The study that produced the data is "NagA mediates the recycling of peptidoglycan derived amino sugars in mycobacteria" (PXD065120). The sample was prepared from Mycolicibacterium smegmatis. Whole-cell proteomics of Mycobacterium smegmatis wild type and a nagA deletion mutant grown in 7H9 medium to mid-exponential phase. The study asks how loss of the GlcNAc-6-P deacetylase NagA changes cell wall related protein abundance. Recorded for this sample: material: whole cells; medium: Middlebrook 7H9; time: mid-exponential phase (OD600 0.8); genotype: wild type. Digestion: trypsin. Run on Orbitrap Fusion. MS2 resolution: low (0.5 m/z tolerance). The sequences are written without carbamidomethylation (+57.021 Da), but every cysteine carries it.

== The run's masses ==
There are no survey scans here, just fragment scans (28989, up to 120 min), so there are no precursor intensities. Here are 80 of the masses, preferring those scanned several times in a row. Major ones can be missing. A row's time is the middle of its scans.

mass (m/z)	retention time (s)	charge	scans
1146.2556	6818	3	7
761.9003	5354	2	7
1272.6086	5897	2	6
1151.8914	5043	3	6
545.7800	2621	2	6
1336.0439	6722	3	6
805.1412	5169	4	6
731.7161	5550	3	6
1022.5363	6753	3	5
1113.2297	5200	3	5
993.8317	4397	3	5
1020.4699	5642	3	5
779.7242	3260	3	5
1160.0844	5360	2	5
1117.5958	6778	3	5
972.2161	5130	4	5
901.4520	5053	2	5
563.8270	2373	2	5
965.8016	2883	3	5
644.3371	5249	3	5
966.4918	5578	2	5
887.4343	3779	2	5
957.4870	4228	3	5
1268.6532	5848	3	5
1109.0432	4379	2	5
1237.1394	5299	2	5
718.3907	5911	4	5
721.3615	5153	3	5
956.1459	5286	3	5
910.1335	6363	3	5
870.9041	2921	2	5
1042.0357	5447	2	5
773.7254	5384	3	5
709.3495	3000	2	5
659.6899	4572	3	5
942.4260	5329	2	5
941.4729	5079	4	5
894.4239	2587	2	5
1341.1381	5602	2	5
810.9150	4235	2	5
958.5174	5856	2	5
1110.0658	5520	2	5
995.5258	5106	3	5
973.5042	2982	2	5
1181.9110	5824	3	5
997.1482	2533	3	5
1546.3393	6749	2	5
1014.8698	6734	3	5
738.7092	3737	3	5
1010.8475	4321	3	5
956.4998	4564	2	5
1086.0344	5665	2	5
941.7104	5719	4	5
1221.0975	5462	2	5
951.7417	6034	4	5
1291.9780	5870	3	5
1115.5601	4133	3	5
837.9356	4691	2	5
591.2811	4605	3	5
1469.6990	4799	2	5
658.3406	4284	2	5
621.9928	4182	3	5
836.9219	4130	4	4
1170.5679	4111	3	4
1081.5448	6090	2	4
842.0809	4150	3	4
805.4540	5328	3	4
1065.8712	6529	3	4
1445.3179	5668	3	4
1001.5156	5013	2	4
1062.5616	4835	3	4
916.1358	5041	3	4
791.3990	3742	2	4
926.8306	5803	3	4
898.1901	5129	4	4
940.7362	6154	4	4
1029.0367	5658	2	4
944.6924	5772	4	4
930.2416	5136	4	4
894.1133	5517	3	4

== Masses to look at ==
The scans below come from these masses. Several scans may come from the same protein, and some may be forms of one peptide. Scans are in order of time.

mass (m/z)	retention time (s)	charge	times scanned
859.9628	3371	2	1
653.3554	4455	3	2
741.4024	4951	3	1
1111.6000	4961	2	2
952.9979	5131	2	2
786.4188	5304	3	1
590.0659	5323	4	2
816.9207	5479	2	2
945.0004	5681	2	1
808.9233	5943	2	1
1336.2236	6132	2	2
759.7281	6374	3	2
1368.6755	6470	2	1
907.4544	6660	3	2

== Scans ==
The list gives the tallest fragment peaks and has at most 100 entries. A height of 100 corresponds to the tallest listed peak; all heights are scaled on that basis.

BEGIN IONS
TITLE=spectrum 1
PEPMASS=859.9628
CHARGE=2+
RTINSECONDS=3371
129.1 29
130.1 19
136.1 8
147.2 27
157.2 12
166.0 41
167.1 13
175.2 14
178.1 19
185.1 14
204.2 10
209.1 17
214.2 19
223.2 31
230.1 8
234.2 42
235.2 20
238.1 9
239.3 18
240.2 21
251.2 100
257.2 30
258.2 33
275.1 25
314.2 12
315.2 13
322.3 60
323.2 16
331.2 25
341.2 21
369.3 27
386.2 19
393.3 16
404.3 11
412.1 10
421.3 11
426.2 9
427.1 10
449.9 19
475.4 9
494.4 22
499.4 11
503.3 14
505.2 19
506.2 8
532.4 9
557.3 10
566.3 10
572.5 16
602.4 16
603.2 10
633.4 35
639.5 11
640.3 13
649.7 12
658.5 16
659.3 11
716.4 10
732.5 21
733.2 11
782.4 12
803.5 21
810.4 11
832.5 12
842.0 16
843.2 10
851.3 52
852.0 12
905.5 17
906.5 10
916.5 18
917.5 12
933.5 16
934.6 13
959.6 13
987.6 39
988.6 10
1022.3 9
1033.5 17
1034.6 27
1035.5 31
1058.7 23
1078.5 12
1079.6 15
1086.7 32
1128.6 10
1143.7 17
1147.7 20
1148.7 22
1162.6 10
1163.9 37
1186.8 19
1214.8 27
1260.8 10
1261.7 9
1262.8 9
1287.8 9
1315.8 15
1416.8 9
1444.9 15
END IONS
Best match: RGFNIQSLAVGATEQK 0.99
From: Acetolactate synthase small subunit (ilvH, A0QUX7)
Peak identities:
| m/z | ion |
|---|---|
| 851.3 | p-H2O++ |
| 987.6 | b9 |
| 633.4 | y6 |
| 258.2 | y2-NH3 |
| 1086.7 | b10 |
| 257.2 | y2-H2O |
| 129.1 | a1 or y1-H2O |
| 147.2 | y1 |
| 1214.8 | b12 |
| 275.1 | y2 |
| 803.5 | b7 or y8 |
| 732.5 | y7 |
| 214.2 | b2 |
| 505.2 | y4 |
| 386.2 | y3-H2O |
| 916.5 | y9 or b8 |
| 1143.7 | b11 |
| 1444.9 | b14 |
| 1315.8 | b13 |
| 404.3 | y3 |
| 988.6 | b9 iso1 |
| 716.4 | b6 |
| 475.4 | b4 |
| 506.2 | y4 iso1 |

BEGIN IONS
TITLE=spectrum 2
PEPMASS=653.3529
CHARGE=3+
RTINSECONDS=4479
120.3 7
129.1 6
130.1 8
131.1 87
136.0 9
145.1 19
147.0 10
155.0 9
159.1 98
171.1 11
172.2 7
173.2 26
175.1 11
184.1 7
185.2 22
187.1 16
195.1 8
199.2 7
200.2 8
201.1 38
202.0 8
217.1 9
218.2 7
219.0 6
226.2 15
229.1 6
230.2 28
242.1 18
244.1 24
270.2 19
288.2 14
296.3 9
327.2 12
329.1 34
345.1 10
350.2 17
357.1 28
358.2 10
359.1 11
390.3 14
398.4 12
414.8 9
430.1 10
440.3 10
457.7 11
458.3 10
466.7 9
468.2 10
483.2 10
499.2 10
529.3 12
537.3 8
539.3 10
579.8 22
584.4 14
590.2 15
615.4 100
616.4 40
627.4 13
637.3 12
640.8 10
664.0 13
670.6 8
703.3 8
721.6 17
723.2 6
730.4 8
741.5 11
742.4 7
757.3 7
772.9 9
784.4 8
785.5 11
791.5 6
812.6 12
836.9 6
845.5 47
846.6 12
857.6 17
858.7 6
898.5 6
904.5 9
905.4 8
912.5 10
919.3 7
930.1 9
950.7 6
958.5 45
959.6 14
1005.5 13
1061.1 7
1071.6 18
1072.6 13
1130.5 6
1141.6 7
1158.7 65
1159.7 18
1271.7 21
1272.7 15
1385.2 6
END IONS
Best match: SAATDAGLISLLDDPKATAK 0.98
From: Tryptophan--tRNA ligase (trpS, A0QSZ6)
Peak identities:
| m/z | ion |
|---|---|
| 615.4 | y6 |
| 159.1 | b2 |
| 131.1 | a2 |
| 1158.7 | y11 |
| 845.5 | y8 |
| 958.5 | y9 |
| 616.4 | y6 iso1 |
| 201.1 | y2-NH3 |
| 230.2 | b3 |
| 579.8 | y11++ |
| 1271.7 | y12 |
| 1159.7 | y11 iso1 |
| 1071.6 | y10 |
| 721.6 | y14++ |
| 1272.7 | y12 iso1 |
| 390.3 | y4 |
| 959.6 | y9 iso1 |
| 1072.6 | y10 iso1 |
| 846.6 | y8 iso1 |
| 147.0 | y1 |
| 499.2 | b6-H2O |
| 730.4 | y7 |
| 130.1 | y1-NH3 |
| 200.2 | y2-H2O |
| 1141.6 | y11-NH3 |
| 757.3 | y15++ |
| 129.1 | y1-H2O |

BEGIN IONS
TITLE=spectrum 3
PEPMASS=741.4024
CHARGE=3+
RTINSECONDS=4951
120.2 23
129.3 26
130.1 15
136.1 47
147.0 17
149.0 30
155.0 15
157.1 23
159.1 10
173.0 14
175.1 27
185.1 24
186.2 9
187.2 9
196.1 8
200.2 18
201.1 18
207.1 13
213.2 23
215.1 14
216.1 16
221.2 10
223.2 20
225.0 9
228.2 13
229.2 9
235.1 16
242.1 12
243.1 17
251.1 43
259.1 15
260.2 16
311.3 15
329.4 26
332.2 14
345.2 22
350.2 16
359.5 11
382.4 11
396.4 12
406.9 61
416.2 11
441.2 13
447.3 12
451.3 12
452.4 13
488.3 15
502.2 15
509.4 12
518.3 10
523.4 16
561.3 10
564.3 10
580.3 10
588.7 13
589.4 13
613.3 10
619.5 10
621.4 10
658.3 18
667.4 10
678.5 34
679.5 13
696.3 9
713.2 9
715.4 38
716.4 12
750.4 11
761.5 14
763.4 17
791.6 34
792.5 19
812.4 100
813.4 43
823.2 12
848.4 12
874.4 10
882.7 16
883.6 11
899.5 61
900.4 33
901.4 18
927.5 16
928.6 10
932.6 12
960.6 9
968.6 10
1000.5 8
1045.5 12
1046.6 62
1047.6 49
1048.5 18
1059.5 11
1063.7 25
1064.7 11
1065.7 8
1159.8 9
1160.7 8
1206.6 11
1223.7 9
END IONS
Best match: HLVTIGGIGTNIFSPGPSEGIR 0.99
From: Alpha/beta-fold C-C bond hydrolase (MSMEI_2827, I7G7R3)
Peak identities:
| m/z | ion |
|---|---|
| 812.4 | y8 |
| 1046.6 | y10 |
| 406.9 | y8++ |
| 899.5 | y9 |
| 1047.6 | y10 iso1 |
| 251.1 | b2 |
| 813.4 | y8 iso1 |
| 715.4 | y7 |
| 791.6 | b8 |
| 678.5 | b7 |
| 900.4 | y9 iso1 |
| 175.1 | y1 |
| 1063.7 | b11 |
| 120.2 | immonium F |
| 345.2 | y3 |
| 223.2 | a2 |
| 792.5 | b8 iso1 |
| 658.3 | y6 |
| 350.2 | b3 |
| 311.3 | b6++ |
| 332.2 | b3-H2O |
| 679.5 | b7 iso1 |
| 848.4 | b9 |
| 451.3 | b4 |
| 396.4 | b8++ |
| 1064.7 | b11 iso1 |
| 621.4 | b6 |
| 564.3 | b5 |
| 561.3 | y5 |

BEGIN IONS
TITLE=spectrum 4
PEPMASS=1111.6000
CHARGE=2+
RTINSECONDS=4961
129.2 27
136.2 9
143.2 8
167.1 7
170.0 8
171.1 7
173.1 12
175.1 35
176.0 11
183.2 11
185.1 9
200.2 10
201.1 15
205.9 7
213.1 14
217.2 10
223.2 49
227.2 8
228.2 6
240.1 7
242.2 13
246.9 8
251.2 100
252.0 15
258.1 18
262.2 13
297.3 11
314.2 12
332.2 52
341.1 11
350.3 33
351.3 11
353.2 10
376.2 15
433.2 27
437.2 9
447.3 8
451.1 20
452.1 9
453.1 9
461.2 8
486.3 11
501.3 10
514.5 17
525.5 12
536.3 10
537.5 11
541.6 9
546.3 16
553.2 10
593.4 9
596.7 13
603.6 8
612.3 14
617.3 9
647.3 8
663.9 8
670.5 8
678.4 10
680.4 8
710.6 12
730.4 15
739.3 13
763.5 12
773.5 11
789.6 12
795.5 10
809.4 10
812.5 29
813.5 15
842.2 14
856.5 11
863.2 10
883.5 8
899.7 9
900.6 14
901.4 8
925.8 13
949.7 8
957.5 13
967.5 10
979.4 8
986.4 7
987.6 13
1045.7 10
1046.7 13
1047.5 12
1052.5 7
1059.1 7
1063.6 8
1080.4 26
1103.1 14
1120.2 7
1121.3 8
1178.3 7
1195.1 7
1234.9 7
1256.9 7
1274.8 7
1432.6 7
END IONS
The same neutral mass as scan 3, at another charge and at about the same time. The peaks in common include that scan's b2, b3, b4, b7, b11, y1 and y8.
Best match: HLVTIGGIGTNIFSPGPSEGIR 0.99
From: Alpha/beta-fold C-C bond hydrolase (MSMEI_2827, I7G7R3)
Peak identities:
| m/z | ion |
|---|---|
| 251.2 | b2 |
| 332.2 | b3-H2O |
| 223.2 | a2 |
| 175.1 | y1 |
| 350.3 | b3 |
| 812.5 | y8 |
| 433.2 | b4-H2O |
| 451.1 | b4 |
| 546.3 | b5-H2O |
| 813.5 | y8 iso1 |
| 1046.7 | y10 or b11-NH3 |
| 763.5 | a8 |
| 351.3 | b3 iso1 |
| 773.5 | b8-H2O |
| 536.3 | a5 |
| 678.4 | b7 |
| 593.4 | a6 |
| 1063.6 | b11 |
| 949.7 | b10 |

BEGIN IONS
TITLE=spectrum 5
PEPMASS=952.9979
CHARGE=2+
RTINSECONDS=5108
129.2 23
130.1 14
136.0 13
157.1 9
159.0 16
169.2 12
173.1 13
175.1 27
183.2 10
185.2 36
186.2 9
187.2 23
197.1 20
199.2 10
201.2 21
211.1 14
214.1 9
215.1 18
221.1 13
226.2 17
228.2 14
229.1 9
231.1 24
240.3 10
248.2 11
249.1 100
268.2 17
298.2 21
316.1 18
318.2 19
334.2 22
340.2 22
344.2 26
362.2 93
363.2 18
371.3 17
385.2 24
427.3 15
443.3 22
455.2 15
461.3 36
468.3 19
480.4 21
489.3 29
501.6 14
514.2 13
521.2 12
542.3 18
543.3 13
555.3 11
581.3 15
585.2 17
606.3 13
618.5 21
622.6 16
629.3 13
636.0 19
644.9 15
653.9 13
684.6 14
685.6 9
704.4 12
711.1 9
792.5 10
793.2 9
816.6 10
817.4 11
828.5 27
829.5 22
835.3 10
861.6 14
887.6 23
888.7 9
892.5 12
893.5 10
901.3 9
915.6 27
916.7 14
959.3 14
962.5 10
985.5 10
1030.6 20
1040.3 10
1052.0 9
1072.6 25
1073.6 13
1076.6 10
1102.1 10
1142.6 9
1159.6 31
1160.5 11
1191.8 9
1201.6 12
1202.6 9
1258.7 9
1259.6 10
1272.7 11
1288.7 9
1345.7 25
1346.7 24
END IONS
Best match: M(+15.99)TIVVSVEDSPLEQITK 0.99
From: Acetolactate synthase small subunit (ilvH, A0QUX7)
Peak identities:
| m/z | ion |
|---|---|
| 249.1 | b2 |
| 362.2 | b3 |
| 461.3 | b4 |
| 1159.6 | y10 |
| 489.3 | y4 |
| 915.6 | y8 |
| 828.5 | y7 |
| 344.2 | b3-H2O or y3-NH3 |
| 1345.7 | y12 |
| 231.1 | b2-H2O |
| 1346.7 | y12 iso1 |
| 334.2 | a3 |
| 443.3 | b4-H2O |
| 618.5 | y5 |
| 1030.6 | y9 |
| 542.3 | b5-H2O |
| 363.2 | b3 iso1 |
| 916.7 | y8 iso1 |
| 629.3 | b6-H2O |
| 221.1 | a2 |
| 248.2 | y2 |
| 1160.5 | y10 iso1 |
| 1258.7 | y11 |

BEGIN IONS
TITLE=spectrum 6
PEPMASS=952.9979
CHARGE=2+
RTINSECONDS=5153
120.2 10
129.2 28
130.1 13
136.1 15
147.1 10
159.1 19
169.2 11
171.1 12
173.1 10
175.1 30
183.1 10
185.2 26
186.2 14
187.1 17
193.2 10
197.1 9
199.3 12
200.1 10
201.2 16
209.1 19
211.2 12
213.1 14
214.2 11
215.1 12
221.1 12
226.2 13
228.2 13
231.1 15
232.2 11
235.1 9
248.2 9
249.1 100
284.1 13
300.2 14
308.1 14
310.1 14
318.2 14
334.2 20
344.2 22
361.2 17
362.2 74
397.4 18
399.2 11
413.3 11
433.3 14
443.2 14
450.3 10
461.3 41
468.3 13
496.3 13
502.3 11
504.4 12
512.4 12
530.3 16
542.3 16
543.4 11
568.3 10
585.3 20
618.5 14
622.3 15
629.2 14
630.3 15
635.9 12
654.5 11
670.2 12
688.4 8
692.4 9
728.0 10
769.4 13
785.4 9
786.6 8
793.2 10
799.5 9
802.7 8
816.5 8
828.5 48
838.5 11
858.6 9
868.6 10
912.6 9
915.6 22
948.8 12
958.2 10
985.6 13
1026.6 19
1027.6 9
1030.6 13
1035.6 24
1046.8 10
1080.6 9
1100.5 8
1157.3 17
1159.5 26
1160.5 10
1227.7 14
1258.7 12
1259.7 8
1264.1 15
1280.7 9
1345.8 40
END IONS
The same precursor as scan 5. The peaks in common include scan 5's b4, y2, y7, y8, y9, y10, y11 and y12.
Best match: M(+15.99)TIVVSVEDSPLEQITK 0.99
From: Acetolactate synthase small subunit (ilvH, A0QUX7)
Peak identities:
| m/z | ion |
|---|---|
| 249.1 | b2 |
| 362.2 | b3 |
| 828.5 | y7 |
| 461.3 | b4 |
| 1345.8 | y12 |
| 129.2 | y1-H2O |
| 1159.5 | y10 |
| 915.6 | y8 |
| 344.2 | b3-H2O |
| 334.2 | a3 |
| 361.2 | y3 |
| 542.3 | b5-H2O |
| 231.1 | b2-H2O or y2-NH3 |
| 433.3 | a4 |
| 443.2 | b4-H2O |
| 1030.6 | y9 |
| 221.1 | a2 |
| 1258.7 | y11 |
| 1160.5 | y10 iso1 |
| 147.1 | y1 |
| 248.2 | y2 |
| 1259.7 | y11 iso1 |

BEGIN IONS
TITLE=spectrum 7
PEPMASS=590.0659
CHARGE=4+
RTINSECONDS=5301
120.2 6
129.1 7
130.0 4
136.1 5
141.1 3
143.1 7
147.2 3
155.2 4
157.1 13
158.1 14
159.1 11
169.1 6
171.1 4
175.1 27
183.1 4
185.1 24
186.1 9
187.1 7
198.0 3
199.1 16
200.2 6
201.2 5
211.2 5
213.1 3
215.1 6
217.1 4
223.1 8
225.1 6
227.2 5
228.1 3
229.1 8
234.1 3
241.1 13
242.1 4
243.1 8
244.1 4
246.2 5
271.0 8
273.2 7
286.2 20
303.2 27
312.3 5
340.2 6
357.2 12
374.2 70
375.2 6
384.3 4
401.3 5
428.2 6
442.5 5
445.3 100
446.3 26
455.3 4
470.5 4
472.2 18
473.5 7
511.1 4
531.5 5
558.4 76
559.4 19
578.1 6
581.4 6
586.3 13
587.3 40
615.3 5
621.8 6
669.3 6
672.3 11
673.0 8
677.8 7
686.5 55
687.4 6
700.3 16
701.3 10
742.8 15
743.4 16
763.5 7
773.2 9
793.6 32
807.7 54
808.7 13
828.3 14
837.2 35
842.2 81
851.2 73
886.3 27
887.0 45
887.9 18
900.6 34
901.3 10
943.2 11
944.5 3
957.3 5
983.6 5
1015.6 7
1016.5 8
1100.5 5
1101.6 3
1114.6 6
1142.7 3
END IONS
Best match: TRVDDLLSDRAELESVLAAGAR 0.99
From: Tryptophan--tRNA ligase (trpS, A0QSZ6)
Peak identities:
| m/z | ion |
|---|---|
| 445.3 | y5 |
| 842.2 | b15-H2O++ |
| 558.4 | y6 or y11++ |
| 851.2 | b15++ |
| 374.2 | y4 |
| 686.5 | b12++ |
| 807.7 | b14++ |
| 587.3 | b5 |
| 900.6 | b16++ |
| 303.2 | y3 |
| 886.3 | y17++ |
| 175.1 | y1 |
| 446.3 | y5 iso1 |
| 286.2 | y3-NH3 |
| 472.2 | b4 |
| 700.3 | b6 |
| 742.8 | b13++ |
| 158.1 | y1-NH3 |
| 241.1 | b2-NH3 |
| 157.1 | y1-H2O |
| 586.3 | b10++ |
| 357.2 | b3 or y4-NH3 |
| 773.2 | y15++ |
| 229.1 | y2-NH3 |
| 1015.6 | b9 |
| 375.2 | y4 iso1 |
| 340.2 | b3-NH3 |
| 246.2 | y2 |
| 455.3 | b4-NH3 |

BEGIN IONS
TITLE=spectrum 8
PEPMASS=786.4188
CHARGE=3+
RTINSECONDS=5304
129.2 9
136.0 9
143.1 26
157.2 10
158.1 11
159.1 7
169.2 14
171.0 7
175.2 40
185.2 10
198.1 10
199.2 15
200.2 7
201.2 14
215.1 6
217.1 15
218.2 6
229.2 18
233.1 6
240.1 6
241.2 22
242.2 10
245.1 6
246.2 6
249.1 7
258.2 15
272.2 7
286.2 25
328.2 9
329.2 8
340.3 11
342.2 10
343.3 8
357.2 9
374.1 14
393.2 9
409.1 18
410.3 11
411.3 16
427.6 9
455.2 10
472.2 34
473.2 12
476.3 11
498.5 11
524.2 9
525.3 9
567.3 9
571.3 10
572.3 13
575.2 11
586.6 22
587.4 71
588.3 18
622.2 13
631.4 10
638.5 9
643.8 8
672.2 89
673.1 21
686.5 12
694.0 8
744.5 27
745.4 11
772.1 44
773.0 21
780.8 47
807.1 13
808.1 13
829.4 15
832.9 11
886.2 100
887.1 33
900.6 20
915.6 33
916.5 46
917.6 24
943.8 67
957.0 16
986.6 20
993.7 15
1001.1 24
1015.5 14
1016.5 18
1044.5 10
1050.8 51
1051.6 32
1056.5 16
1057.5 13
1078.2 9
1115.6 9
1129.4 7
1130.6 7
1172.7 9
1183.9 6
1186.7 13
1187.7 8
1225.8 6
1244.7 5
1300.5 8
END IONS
Same neutral mass as scan 7, at another charge and at about the same time. Shared peaks include that scan's b4, b5, b9, b10++, b12++, y1, y2 and y17++.
Best match: TRVDDLLSDRAELESVLAAGAR 0.99
From: Tryptophan--tRNA ligase (trpS, A0QSZ6)
Peak identities:
| m/z | ion |
|---|---|
| 886.2 | y17++ |
| 672.2 | y13++ |
| 587.4 | b5 |
| 943.8 | y18++ |
| 1050.8 | y20++ |
| 780.8 | p-H2O+++ |
| 175.2 | y1 |
| 472.2 | b4 |
| 744.5 | y8 |
| 1001.1 | y19++ |
| 241.2 | b2-NH3 |
| 586.6 | b10++ |
| 900.6 | b8 or b16++ |
| 986.6 | y10 |
| 588.3 | b5 iso1 |
| 229.2 | y2-NH3 |
| 258.2 | b2 |
| 1015.5 | b9 |
| 1186.7 | y12 |
| 622.2 | b11++ |
| 686.5 | b12++ |
| 473.2 | b4 iso1 |
| 745.4 | y8 iso1 |
| 340.3 | b3-NH3 |
| 157.2 | y1-H2O |
| 357.2 | b3 or y4-NH3 |
| 1187.7 | y12 iso1 |
| 246.2 | y2 |
| 1225.8 | b11-NH3 |

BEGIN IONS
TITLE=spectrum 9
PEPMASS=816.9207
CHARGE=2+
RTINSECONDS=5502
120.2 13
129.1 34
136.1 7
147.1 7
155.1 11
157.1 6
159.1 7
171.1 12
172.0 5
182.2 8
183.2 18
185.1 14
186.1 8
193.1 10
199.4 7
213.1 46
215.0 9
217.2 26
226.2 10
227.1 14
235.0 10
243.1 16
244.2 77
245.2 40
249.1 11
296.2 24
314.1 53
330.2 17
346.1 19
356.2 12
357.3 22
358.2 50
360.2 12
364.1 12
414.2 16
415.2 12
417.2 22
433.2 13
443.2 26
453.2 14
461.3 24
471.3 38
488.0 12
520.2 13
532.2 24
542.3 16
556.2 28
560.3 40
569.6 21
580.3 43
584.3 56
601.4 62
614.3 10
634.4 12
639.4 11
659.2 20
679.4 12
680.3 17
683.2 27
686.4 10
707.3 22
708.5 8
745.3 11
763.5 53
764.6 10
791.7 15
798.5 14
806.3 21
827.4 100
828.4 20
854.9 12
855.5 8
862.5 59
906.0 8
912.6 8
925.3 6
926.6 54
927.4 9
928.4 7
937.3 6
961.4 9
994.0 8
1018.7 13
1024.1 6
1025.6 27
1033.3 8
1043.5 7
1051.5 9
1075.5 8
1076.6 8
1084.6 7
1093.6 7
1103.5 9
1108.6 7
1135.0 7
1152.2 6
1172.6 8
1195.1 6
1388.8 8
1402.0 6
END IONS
Best match: FPDTFVVPEPM(+15.99)IPK 0.99
From: Tryptophan--tRNA ligase (trpS, A0QSZ6)
Peak identities:
| m/z | ion |
|---|---|
| 827.4 | y7 |
| 244.2 | y2 |
| 601.4 | y5 |
| 584.3 | y5-NH3 |
| 926.6 | y8 |
| 580.3 | a5 |
| 129.1 | y1-H2O |
| 1025.6 | y9 |
| 217.2 | a2 |
| 443.2 | b4-H2O |
| 461.3 | b4 |
| 357.3 | y3 |
| 707.3 | b6 |
| 806.3 | b7 |
| 828.4 | y7 iso1 |
| 414.2 | y7++ |
| 227.1 | b2-H2O or y2-NH3 |
| 433.2 | a4 |
| 679.4 | a6 |
| 360.2 | b3 |
| 226.2 | y2-H2O |
| 927.4 | y8 iso1 |
| 1172.6 | y10 |
| 1388.8 | y12 |
| 147.1 | y1 |

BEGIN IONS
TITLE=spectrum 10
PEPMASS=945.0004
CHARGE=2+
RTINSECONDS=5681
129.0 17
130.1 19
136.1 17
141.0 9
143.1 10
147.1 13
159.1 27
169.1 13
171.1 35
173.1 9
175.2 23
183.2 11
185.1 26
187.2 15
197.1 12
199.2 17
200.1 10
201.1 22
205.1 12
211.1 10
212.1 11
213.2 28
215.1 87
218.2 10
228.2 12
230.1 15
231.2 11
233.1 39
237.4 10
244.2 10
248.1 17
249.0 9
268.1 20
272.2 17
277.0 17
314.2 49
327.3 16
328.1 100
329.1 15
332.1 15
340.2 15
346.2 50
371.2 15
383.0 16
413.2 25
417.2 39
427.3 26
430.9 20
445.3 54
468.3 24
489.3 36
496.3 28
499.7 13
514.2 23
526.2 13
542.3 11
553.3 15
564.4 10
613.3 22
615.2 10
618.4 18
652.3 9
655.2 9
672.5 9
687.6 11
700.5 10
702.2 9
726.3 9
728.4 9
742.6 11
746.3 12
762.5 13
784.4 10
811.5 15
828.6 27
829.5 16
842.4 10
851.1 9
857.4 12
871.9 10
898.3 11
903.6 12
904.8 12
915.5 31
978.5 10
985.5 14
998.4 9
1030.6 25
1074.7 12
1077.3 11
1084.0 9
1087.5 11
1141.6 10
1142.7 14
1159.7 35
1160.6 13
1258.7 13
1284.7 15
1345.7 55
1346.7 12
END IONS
Compared with scan 5, this peptide measures about 15.99 Da lighter. The peaks in common include scan 5's y4, y5, y7, y8, y9, y10, y11 and y12. Shifted by that mass: that scan's b2 to 233.1, b3 to 346.2, b4 to 445.3.
Best match: MTIVVSVEDSPLEQITK 0.99
From: Acetolactate synthase small subunit (ilvH, A0QUX7)
Peak identities:
| m/z | ion |
|---|---|
| 328.1 | b3-H2O |
| 215.1 | b2-H2O |
| 1345.7 | y12 |
| 445.3 | b4 |
| 346.2 | b3 |
| 233.1 | b2 |
| 489.3 | y4 |
| 1159.7 | y10 |
| 915.5 | y8 |
| 828.6 | y7 |
| 427.3 | b4-H2O |
| 1030.6 | y9 |
| 613.3 | b6-H2O |
| 130.1 | y1-NH3 |
| 618.4 | y5 |
| 248.1 | y2 |
| 829.5 | y7 iso1 |
| 811.5 | y7-NH3 |
| 1160.6 | y10 iso1 |
| 147.1 | y1 |
| 1258.7 | y11 |
| 205.1 | a2 |
| 1346.7 | y12 iso1 |
| 1141.6 | y10-H2O |

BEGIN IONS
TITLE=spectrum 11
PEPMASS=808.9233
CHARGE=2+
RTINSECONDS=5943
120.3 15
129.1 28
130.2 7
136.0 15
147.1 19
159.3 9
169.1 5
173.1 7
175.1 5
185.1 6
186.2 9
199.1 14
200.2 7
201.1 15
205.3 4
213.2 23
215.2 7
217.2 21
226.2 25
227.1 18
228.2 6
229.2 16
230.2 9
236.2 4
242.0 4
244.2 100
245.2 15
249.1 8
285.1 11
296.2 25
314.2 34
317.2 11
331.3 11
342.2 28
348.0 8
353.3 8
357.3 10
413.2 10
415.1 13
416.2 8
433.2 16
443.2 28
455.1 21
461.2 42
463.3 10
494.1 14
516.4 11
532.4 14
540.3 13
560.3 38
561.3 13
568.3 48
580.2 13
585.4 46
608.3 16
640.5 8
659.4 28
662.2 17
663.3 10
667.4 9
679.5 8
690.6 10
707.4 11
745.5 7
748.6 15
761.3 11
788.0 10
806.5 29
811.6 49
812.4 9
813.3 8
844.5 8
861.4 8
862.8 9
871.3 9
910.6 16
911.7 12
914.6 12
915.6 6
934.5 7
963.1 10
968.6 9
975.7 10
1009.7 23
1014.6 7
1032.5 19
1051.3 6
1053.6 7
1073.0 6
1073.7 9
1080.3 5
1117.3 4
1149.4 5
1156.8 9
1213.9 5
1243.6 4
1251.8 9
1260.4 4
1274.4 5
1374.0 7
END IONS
Against scan 9, this peptide measures about 15.99 Da lighter. The peaks in common include that scan's b4, b6, b7, y1, y2 and y3. Moved by the same mass: scan 9's y5 to 585.4, y7 to 811.6, y8 to 910.6, y9 to 1009.7, y10 to 1156.8.
Best match: FPDTFVVPEPMIPK 0.99
From: Tryptophan--tRNA ligase (trpS, A0QSZ6)
Peak identities:
| m/z | ion |
|---|---|
| 244.2 | y2 |
| 811.6 | y7 |
| 568.3 | y5-NH3 |
| 585.4 | y5 |
| 461.2 | b4 |
| 806.5 | b7 |
| 342.2 | b3-H2O |
| 129.1 | y1-H2O |
| 443.2 | b4-H2O |
| 226.2 | y2-H2O |
| 1009.7 | y9 |
| 217.2 | a2 |
| 1032.5 | b9 |
| 147.1 | y1 |
| 608.3 | b5 |
| 910.6 | y8 |
| 433.2 | a4 |
| 245.2 | b2 |
| 580.2 | a5 |
| 707.4 | b6 |
| 357.3 | y3 |
| 812.4 | y7 iso1 |
| 1156.8 | y10 |
| 679.5 | a6 |
| 1014.6 | b9-H2O |
| 1243.6 | b11-NH3 |

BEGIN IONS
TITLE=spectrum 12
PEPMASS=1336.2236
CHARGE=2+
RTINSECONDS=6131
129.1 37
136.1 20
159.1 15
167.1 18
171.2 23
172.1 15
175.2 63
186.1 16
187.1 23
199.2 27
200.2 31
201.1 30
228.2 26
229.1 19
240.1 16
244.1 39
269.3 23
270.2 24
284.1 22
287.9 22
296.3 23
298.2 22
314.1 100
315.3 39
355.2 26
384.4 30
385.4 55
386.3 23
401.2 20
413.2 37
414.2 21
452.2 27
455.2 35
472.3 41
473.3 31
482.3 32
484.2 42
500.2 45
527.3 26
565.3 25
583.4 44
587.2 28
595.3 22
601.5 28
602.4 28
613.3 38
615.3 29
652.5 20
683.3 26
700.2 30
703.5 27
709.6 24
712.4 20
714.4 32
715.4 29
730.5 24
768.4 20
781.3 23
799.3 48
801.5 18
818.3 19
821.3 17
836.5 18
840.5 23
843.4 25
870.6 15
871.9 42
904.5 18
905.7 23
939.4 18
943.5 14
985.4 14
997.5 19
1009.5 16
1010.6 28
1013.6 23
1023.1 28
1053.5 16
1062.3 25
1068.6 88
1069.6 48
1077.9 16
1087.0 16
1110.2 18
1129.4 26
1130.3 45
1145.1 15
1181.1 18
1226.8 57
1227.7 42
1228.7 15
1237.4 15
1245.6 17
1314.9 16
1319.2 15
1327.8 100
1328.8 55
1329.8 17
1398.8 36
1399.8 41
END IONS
Best match: VVDVSTESLTIEATGTPEKLEALLR 0.99
From: Acetolactate synthase small subunit (ilvH, A0QUX7)
Peak identities:
| m/z | ion |
|---|---|
| 1327.8 | y12 |
| 314.1 | b3 |
| 1068.6 | y9 |
| 175.2 | y1 |
| 1226.8 | y11 |
| 1328.8 | y12 iso1 |
| 1069.6 | y9 iso1 |
| 799.3 | b8-H2O |
| 500.2 | b5 |
| 1130.3 | y21++ |
| 1227.7 | y11 iso1 |
| 472.3 | y4 |
| 413.2 | b4 |
| 1398.8 | y13 |
| 482.3 | b5-H2O |
| 714.4 | y6 |
| 601.5 | y5 or b6 |
| 199.2 | b2 |
| 270.2 | y2-H2O |
| 171.2 | a2 |
| 1013.6 | b10-H2O |
| 712.4 | b7-H2O |
| 401.2 | y3 |
| 1245.6 | a12 |
| 1237.4 | y23++ |

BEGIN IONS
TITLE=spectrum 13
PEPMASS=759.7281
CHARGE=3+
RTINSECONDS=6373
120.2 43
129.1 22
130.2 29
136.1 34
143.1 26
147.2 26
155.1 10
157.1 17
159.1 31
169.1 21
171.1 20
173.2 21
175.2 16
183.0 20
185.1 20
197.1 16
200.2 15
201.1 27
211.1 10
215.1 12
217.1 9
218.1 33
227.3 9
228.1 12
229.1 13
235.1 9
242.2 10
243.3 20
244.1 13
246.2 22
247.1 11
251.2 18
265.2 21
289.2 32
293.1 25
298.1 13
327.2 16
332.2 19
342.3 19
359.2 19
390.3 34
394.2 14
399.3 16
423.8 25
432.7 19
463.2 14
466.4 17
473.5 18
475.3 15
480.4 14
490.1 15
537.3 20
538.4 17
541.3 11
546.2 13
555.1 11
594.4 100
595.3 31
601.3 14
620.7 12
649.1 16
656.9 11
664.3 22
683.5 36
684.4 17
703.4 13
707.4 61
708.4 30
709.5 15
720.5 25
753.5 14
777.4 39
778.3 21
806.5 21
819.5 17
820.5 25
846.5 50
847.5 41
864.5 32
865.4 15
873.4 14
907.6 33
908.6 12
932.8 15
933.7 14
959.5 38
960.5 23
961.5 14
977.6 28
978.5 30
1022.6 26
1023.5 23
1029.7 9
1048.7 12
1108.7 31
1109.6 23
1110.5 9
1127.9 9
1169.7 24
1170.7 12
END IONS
Best match: NGAVHGGALSLMFDSLLGFTAAK 0.99
From: Acyl-coenzyme A thioesterase THEM4 (MSMEI_2855, I7G9X3)
Peak identities:
| m/z | ion |
|---|---|
| 594.4 | y6 |
| 707.4 | y7 |
| 846.5 | b10-H2O |
| 120.2 | immonium F |
| 777.4 | b9 |
| 959.5 | b11-H2O or y19-H2O++ |
| 390.3 | y4 |
| 218.1 | y2 |
| 907.6 | y9 |
| 289.2 | y3 |
| 864.5 | b10 |
| 1108.7 | b12 |
| 595.3 | y6 iso1 |
| 708.4 | y7 iso1 |
| 130.2 | y1-NH3 |
| 977.6 | b11 |
| 201.1 | y2-NH3 |
| 1022.6 | y10 |
| 147.2 | y1 |
| 820.5 | y8 |
| 1169.7 | y11 |
| 1109.6 | b12 iso1 |
| 664.3 | b8 |
| 129.1 | y1-H2O |
| 778.3 | b9 iso1 |
| 537.3 | y5 |
| 432.7 | b10++ |
| 342.3 | b4 |
| 200.2 | y2-H2O |
| 865.4 | b10 iso1 |
| 908.6 | y9 iso1 |
| 1170.7 | y11 iso1 |
| 215.1 | a3 |
| 555.1 | b12++ |
| 155.1 | b2-NH3 |

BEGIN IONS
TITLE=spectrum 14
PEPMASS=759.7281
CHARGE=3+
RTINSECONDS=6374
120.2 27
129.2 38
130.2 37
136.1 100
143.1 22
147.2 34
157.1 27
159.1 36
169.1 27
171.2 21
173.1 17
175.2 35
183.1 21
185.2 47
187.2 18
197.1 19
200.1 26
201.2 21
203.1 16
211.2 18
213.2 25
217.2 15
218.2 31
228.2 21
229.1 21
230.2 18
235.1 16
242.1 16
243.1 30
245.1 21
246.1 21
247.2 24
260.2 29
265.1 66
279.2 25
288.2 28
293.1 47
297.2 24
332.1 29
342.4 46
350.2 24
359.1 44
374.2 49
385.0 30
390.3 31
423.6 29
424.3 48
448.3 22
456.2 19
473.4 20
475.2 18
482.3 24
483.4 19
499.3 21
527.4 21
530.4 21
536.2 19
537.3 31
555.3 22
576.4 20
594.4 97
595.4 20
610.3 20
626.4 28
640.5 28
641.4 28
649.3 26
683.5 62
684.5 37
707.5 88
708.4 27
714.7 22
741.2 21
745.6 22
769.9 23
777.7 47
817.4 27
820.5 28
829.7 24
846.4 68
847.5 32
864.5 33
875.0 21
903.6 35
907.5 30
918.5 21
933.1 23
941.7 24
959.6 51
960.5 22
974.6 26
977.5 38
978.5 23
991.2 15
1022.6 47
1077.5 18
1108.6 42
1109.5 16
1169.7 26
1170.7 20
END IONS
Same precursor as scan 13 and at about the same time. Shared peaks include that scan's y4, y5, y6, y7, y8, y9, y10 and y11.
Best match: NGAVHGGALSLMFDSLLGFTAAK 0.99
From: Acyl-coenzyme A thioesterase THEM4 (MSMEI_2855, I7G9X3)
Peak identities:
| m/z | ion |
|---|---|
| 594.4 | y6 |
| 707.5 | y7 |
| 1022.6 | y10 |
| 1108.6 | b12 |
| 977.5 | b11 |
| 129.2 | y1-H2O |
| 147.2 | y1 |
| 864.5 | b10 |
| 537.3 | y5 |
| 390.3 | y4 |
| 218.2 | y2 |
| 243.1 | b3 |
| 907.5 | y9 |
| 820.5 | y8 |
| 120.2 | immonium F |
| 708.4 | y7 iso1 |
| 1169.7 | y11 |
| 297.2 | b7++ |
| 978.5 | b11 iso1 |
| 595.4 | y6 iso1 |
| 1170.7 | y11 iso1 |
| 1109.5 | b12 iso1 |

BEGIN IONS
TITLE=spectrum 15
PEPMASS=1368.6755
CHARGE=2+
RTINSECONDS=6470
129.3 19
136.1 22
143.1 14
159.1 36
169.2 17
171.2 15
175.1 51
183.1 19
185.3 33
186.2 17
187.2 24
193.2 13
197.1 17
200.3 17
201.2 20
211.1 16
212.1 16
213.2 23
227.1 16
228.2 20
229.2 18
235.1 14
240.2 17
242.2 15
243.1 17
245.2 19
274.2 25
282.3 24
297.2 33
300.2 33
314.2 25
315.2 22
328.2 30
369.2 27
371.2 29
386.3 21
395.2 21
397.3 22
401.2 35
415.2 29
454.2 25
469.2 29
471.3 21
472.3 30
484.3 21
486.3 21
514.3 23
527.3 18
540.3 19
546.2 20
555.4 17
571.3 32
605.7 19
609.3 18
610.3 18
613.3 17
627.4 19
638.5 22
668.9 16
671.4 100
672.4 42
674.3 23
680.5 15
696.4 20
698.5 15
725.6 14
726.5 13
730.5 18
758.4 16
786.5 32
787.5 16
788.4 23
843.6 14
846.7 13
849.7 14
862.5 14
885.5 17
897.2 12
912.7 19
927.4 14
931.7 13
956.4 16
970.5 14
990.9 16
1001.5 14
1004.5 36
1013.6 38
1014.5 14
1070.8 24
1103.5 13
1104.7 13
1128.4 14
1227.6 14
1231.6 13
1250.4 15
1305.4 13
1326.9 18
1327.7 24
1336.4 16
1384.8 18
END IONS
Best match: LVDWLNSM(+15.99)VYDPALVTDELIEER 0.90
From: Alpha/beta-fold C-C bond hydrolase (MSMEI_2827, I7G7R3)
Peak identities:
| m/z | ion |
|---|---|
| 175.1 | y1 |
| 1004.5 | y8 |
| 159.1 | immonium W |
| 300.2 | a3 |
| 185.3 | a2 |
| 328.2 | b3 |
| 415.2 | y3-H2O |
| 514.3 | b4 |
| 788.4 | y6 |
| 213.2 | b2 |
| 136.1 | immonium Y |
| 486.3 | a4 |
| 546.2 | y4 |
| 627.4 | b5 |
| 609.3 | b5-H2O |
| 1384.8 | y12 |
| 885.5 | y7-H2O |
| 1103.5 | y9 |

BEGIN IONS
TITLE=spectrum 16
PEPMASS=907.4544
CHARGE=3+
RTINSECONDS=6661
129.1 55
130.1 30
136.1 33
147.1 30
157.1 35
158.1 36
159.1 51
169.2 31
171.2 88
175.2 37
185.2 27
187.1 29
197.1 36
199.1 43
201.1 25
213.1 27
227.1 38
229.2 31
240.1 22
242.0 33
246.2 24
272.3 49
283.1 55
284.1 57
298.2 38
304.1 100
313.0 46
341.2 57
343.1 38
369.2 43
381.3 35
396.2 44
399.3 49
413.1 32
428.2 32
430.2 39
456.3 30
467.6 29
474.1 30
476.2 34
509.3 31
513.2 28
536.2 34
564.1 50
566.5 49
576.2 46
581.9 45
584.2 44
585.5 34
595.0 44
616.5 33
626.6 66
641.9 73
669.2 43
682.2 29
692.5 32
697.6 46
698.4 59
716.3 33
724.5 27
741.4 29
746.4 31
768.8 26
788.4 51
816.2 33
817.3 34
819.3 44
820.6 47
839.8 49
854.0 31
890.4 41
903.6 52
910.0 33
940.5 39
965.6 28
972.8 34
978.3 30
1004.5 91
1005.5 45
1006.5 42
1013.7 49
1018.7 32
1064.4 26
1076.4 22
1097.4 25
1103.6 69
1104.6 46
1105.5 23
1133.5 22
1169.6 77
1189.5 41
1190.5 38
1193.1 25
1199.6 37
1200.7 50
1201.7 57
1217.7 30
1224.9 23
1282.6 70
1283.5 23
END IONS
Compared with scan 15, the neutral mass is about 16.00 Da lighter. Recurring here: scan 15's b2, y1, y6, y8 and y9.
Best match: LVDWLNSMVYDPALVTDELIEER 0.90
From: Alpha/beta-fold C-C bond hydrolase (MSMEI_2827, I7G7R3)
Peak identities:
| m/z | ion |
|---|---|
| 304.1 | y2 |
| 1004.5 | y8 |
| 1103.6 | y9 |
| 903.6 | y7 |
| 159.1 | immonium W |
| 788.4 | y6 |
| 1104.6 | y9 iso1 |
| 1005.5 | y8 iso1 |
| 175.2 | y1 |
| 136.1 | immonium Y |
| 741.4 | b6 |
| 724.5 | b6-NH3 |
| 213.1 | b2 |
| 185.2 | a2 |

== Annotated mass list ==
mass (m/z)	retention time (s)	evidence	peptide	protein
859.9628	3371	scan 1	RGFNIQSLAVGATEQK	ilvH
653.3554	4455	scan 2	SAATDAGLISLLDDPKATAK	trpS
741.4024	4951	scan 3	HLVTIGGIGTNIFSPGPSEGIR	Alpha/beta-fold C-C bond hydrolase (I7G7R3)
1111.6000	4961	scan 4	HLVTIGGIGTNIFSPGPSEGIR	Alpha/beta-fold C-C bond hydrolase (I7G7R3)
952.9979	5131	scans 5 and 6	M(+15.99)TIVVSVEDSPLEQITK	ilvH
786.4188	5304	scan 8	TRVDDLLSDRAELESVLAAGAR	trpS
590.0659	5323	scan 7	TRVDDLLSDRAELESVLAAGAR	trpS
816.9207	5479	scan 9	FPDTFVVPEPM(+15.99)IPK	trpS
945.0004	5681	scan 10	MTIVVSVEDSPLEQITK	ilvH
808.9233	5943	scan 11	FPDTFVVPEPMIPK	trpS
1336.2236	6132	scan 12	VVDVSTESLTIEATGTPEKLEALLR	ilvH
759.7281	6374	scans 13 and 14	NGAVHGGALSLMFDSLLGFTAAK	Acyl-coenzyme A thioesterase THEM4 (I7G9X3)
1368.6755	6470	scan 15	LVDWLNSM(+15.99)VYDPALVTDELIEER	Alpha/beta-fold C-C bond hydrolase (I7G7R3)
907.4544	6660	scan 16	LVDWLNSMVYDPALVTDELIEER	Alpha/beta-fold C-C bond hydrolase (I7G7R3)

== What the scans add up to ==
- Scans 1, 5, 6, 10 and 12: 3 peptides of Acetolactate synthase small subunit (ilvH, A0QUX7). These scans cover residues 31-46, 51-67 and 117-141 of its 170 residues.
- Scans 2, 7, 8, 9 and 11: 3 peptides of Tryptophan--tRNA ligase (trpS, A0QSZ6). These scans cover residues 173-186, 204-223 and 293-314 of its 338 residues.
- Scans 3, 4, 15 and 16: 2 peptides of Alpha/beta-fold C-C bond hydrolase (MSMEI_2827, I7G7R3). These scans cover residues 135-156 and 170-192 of its 298 residues.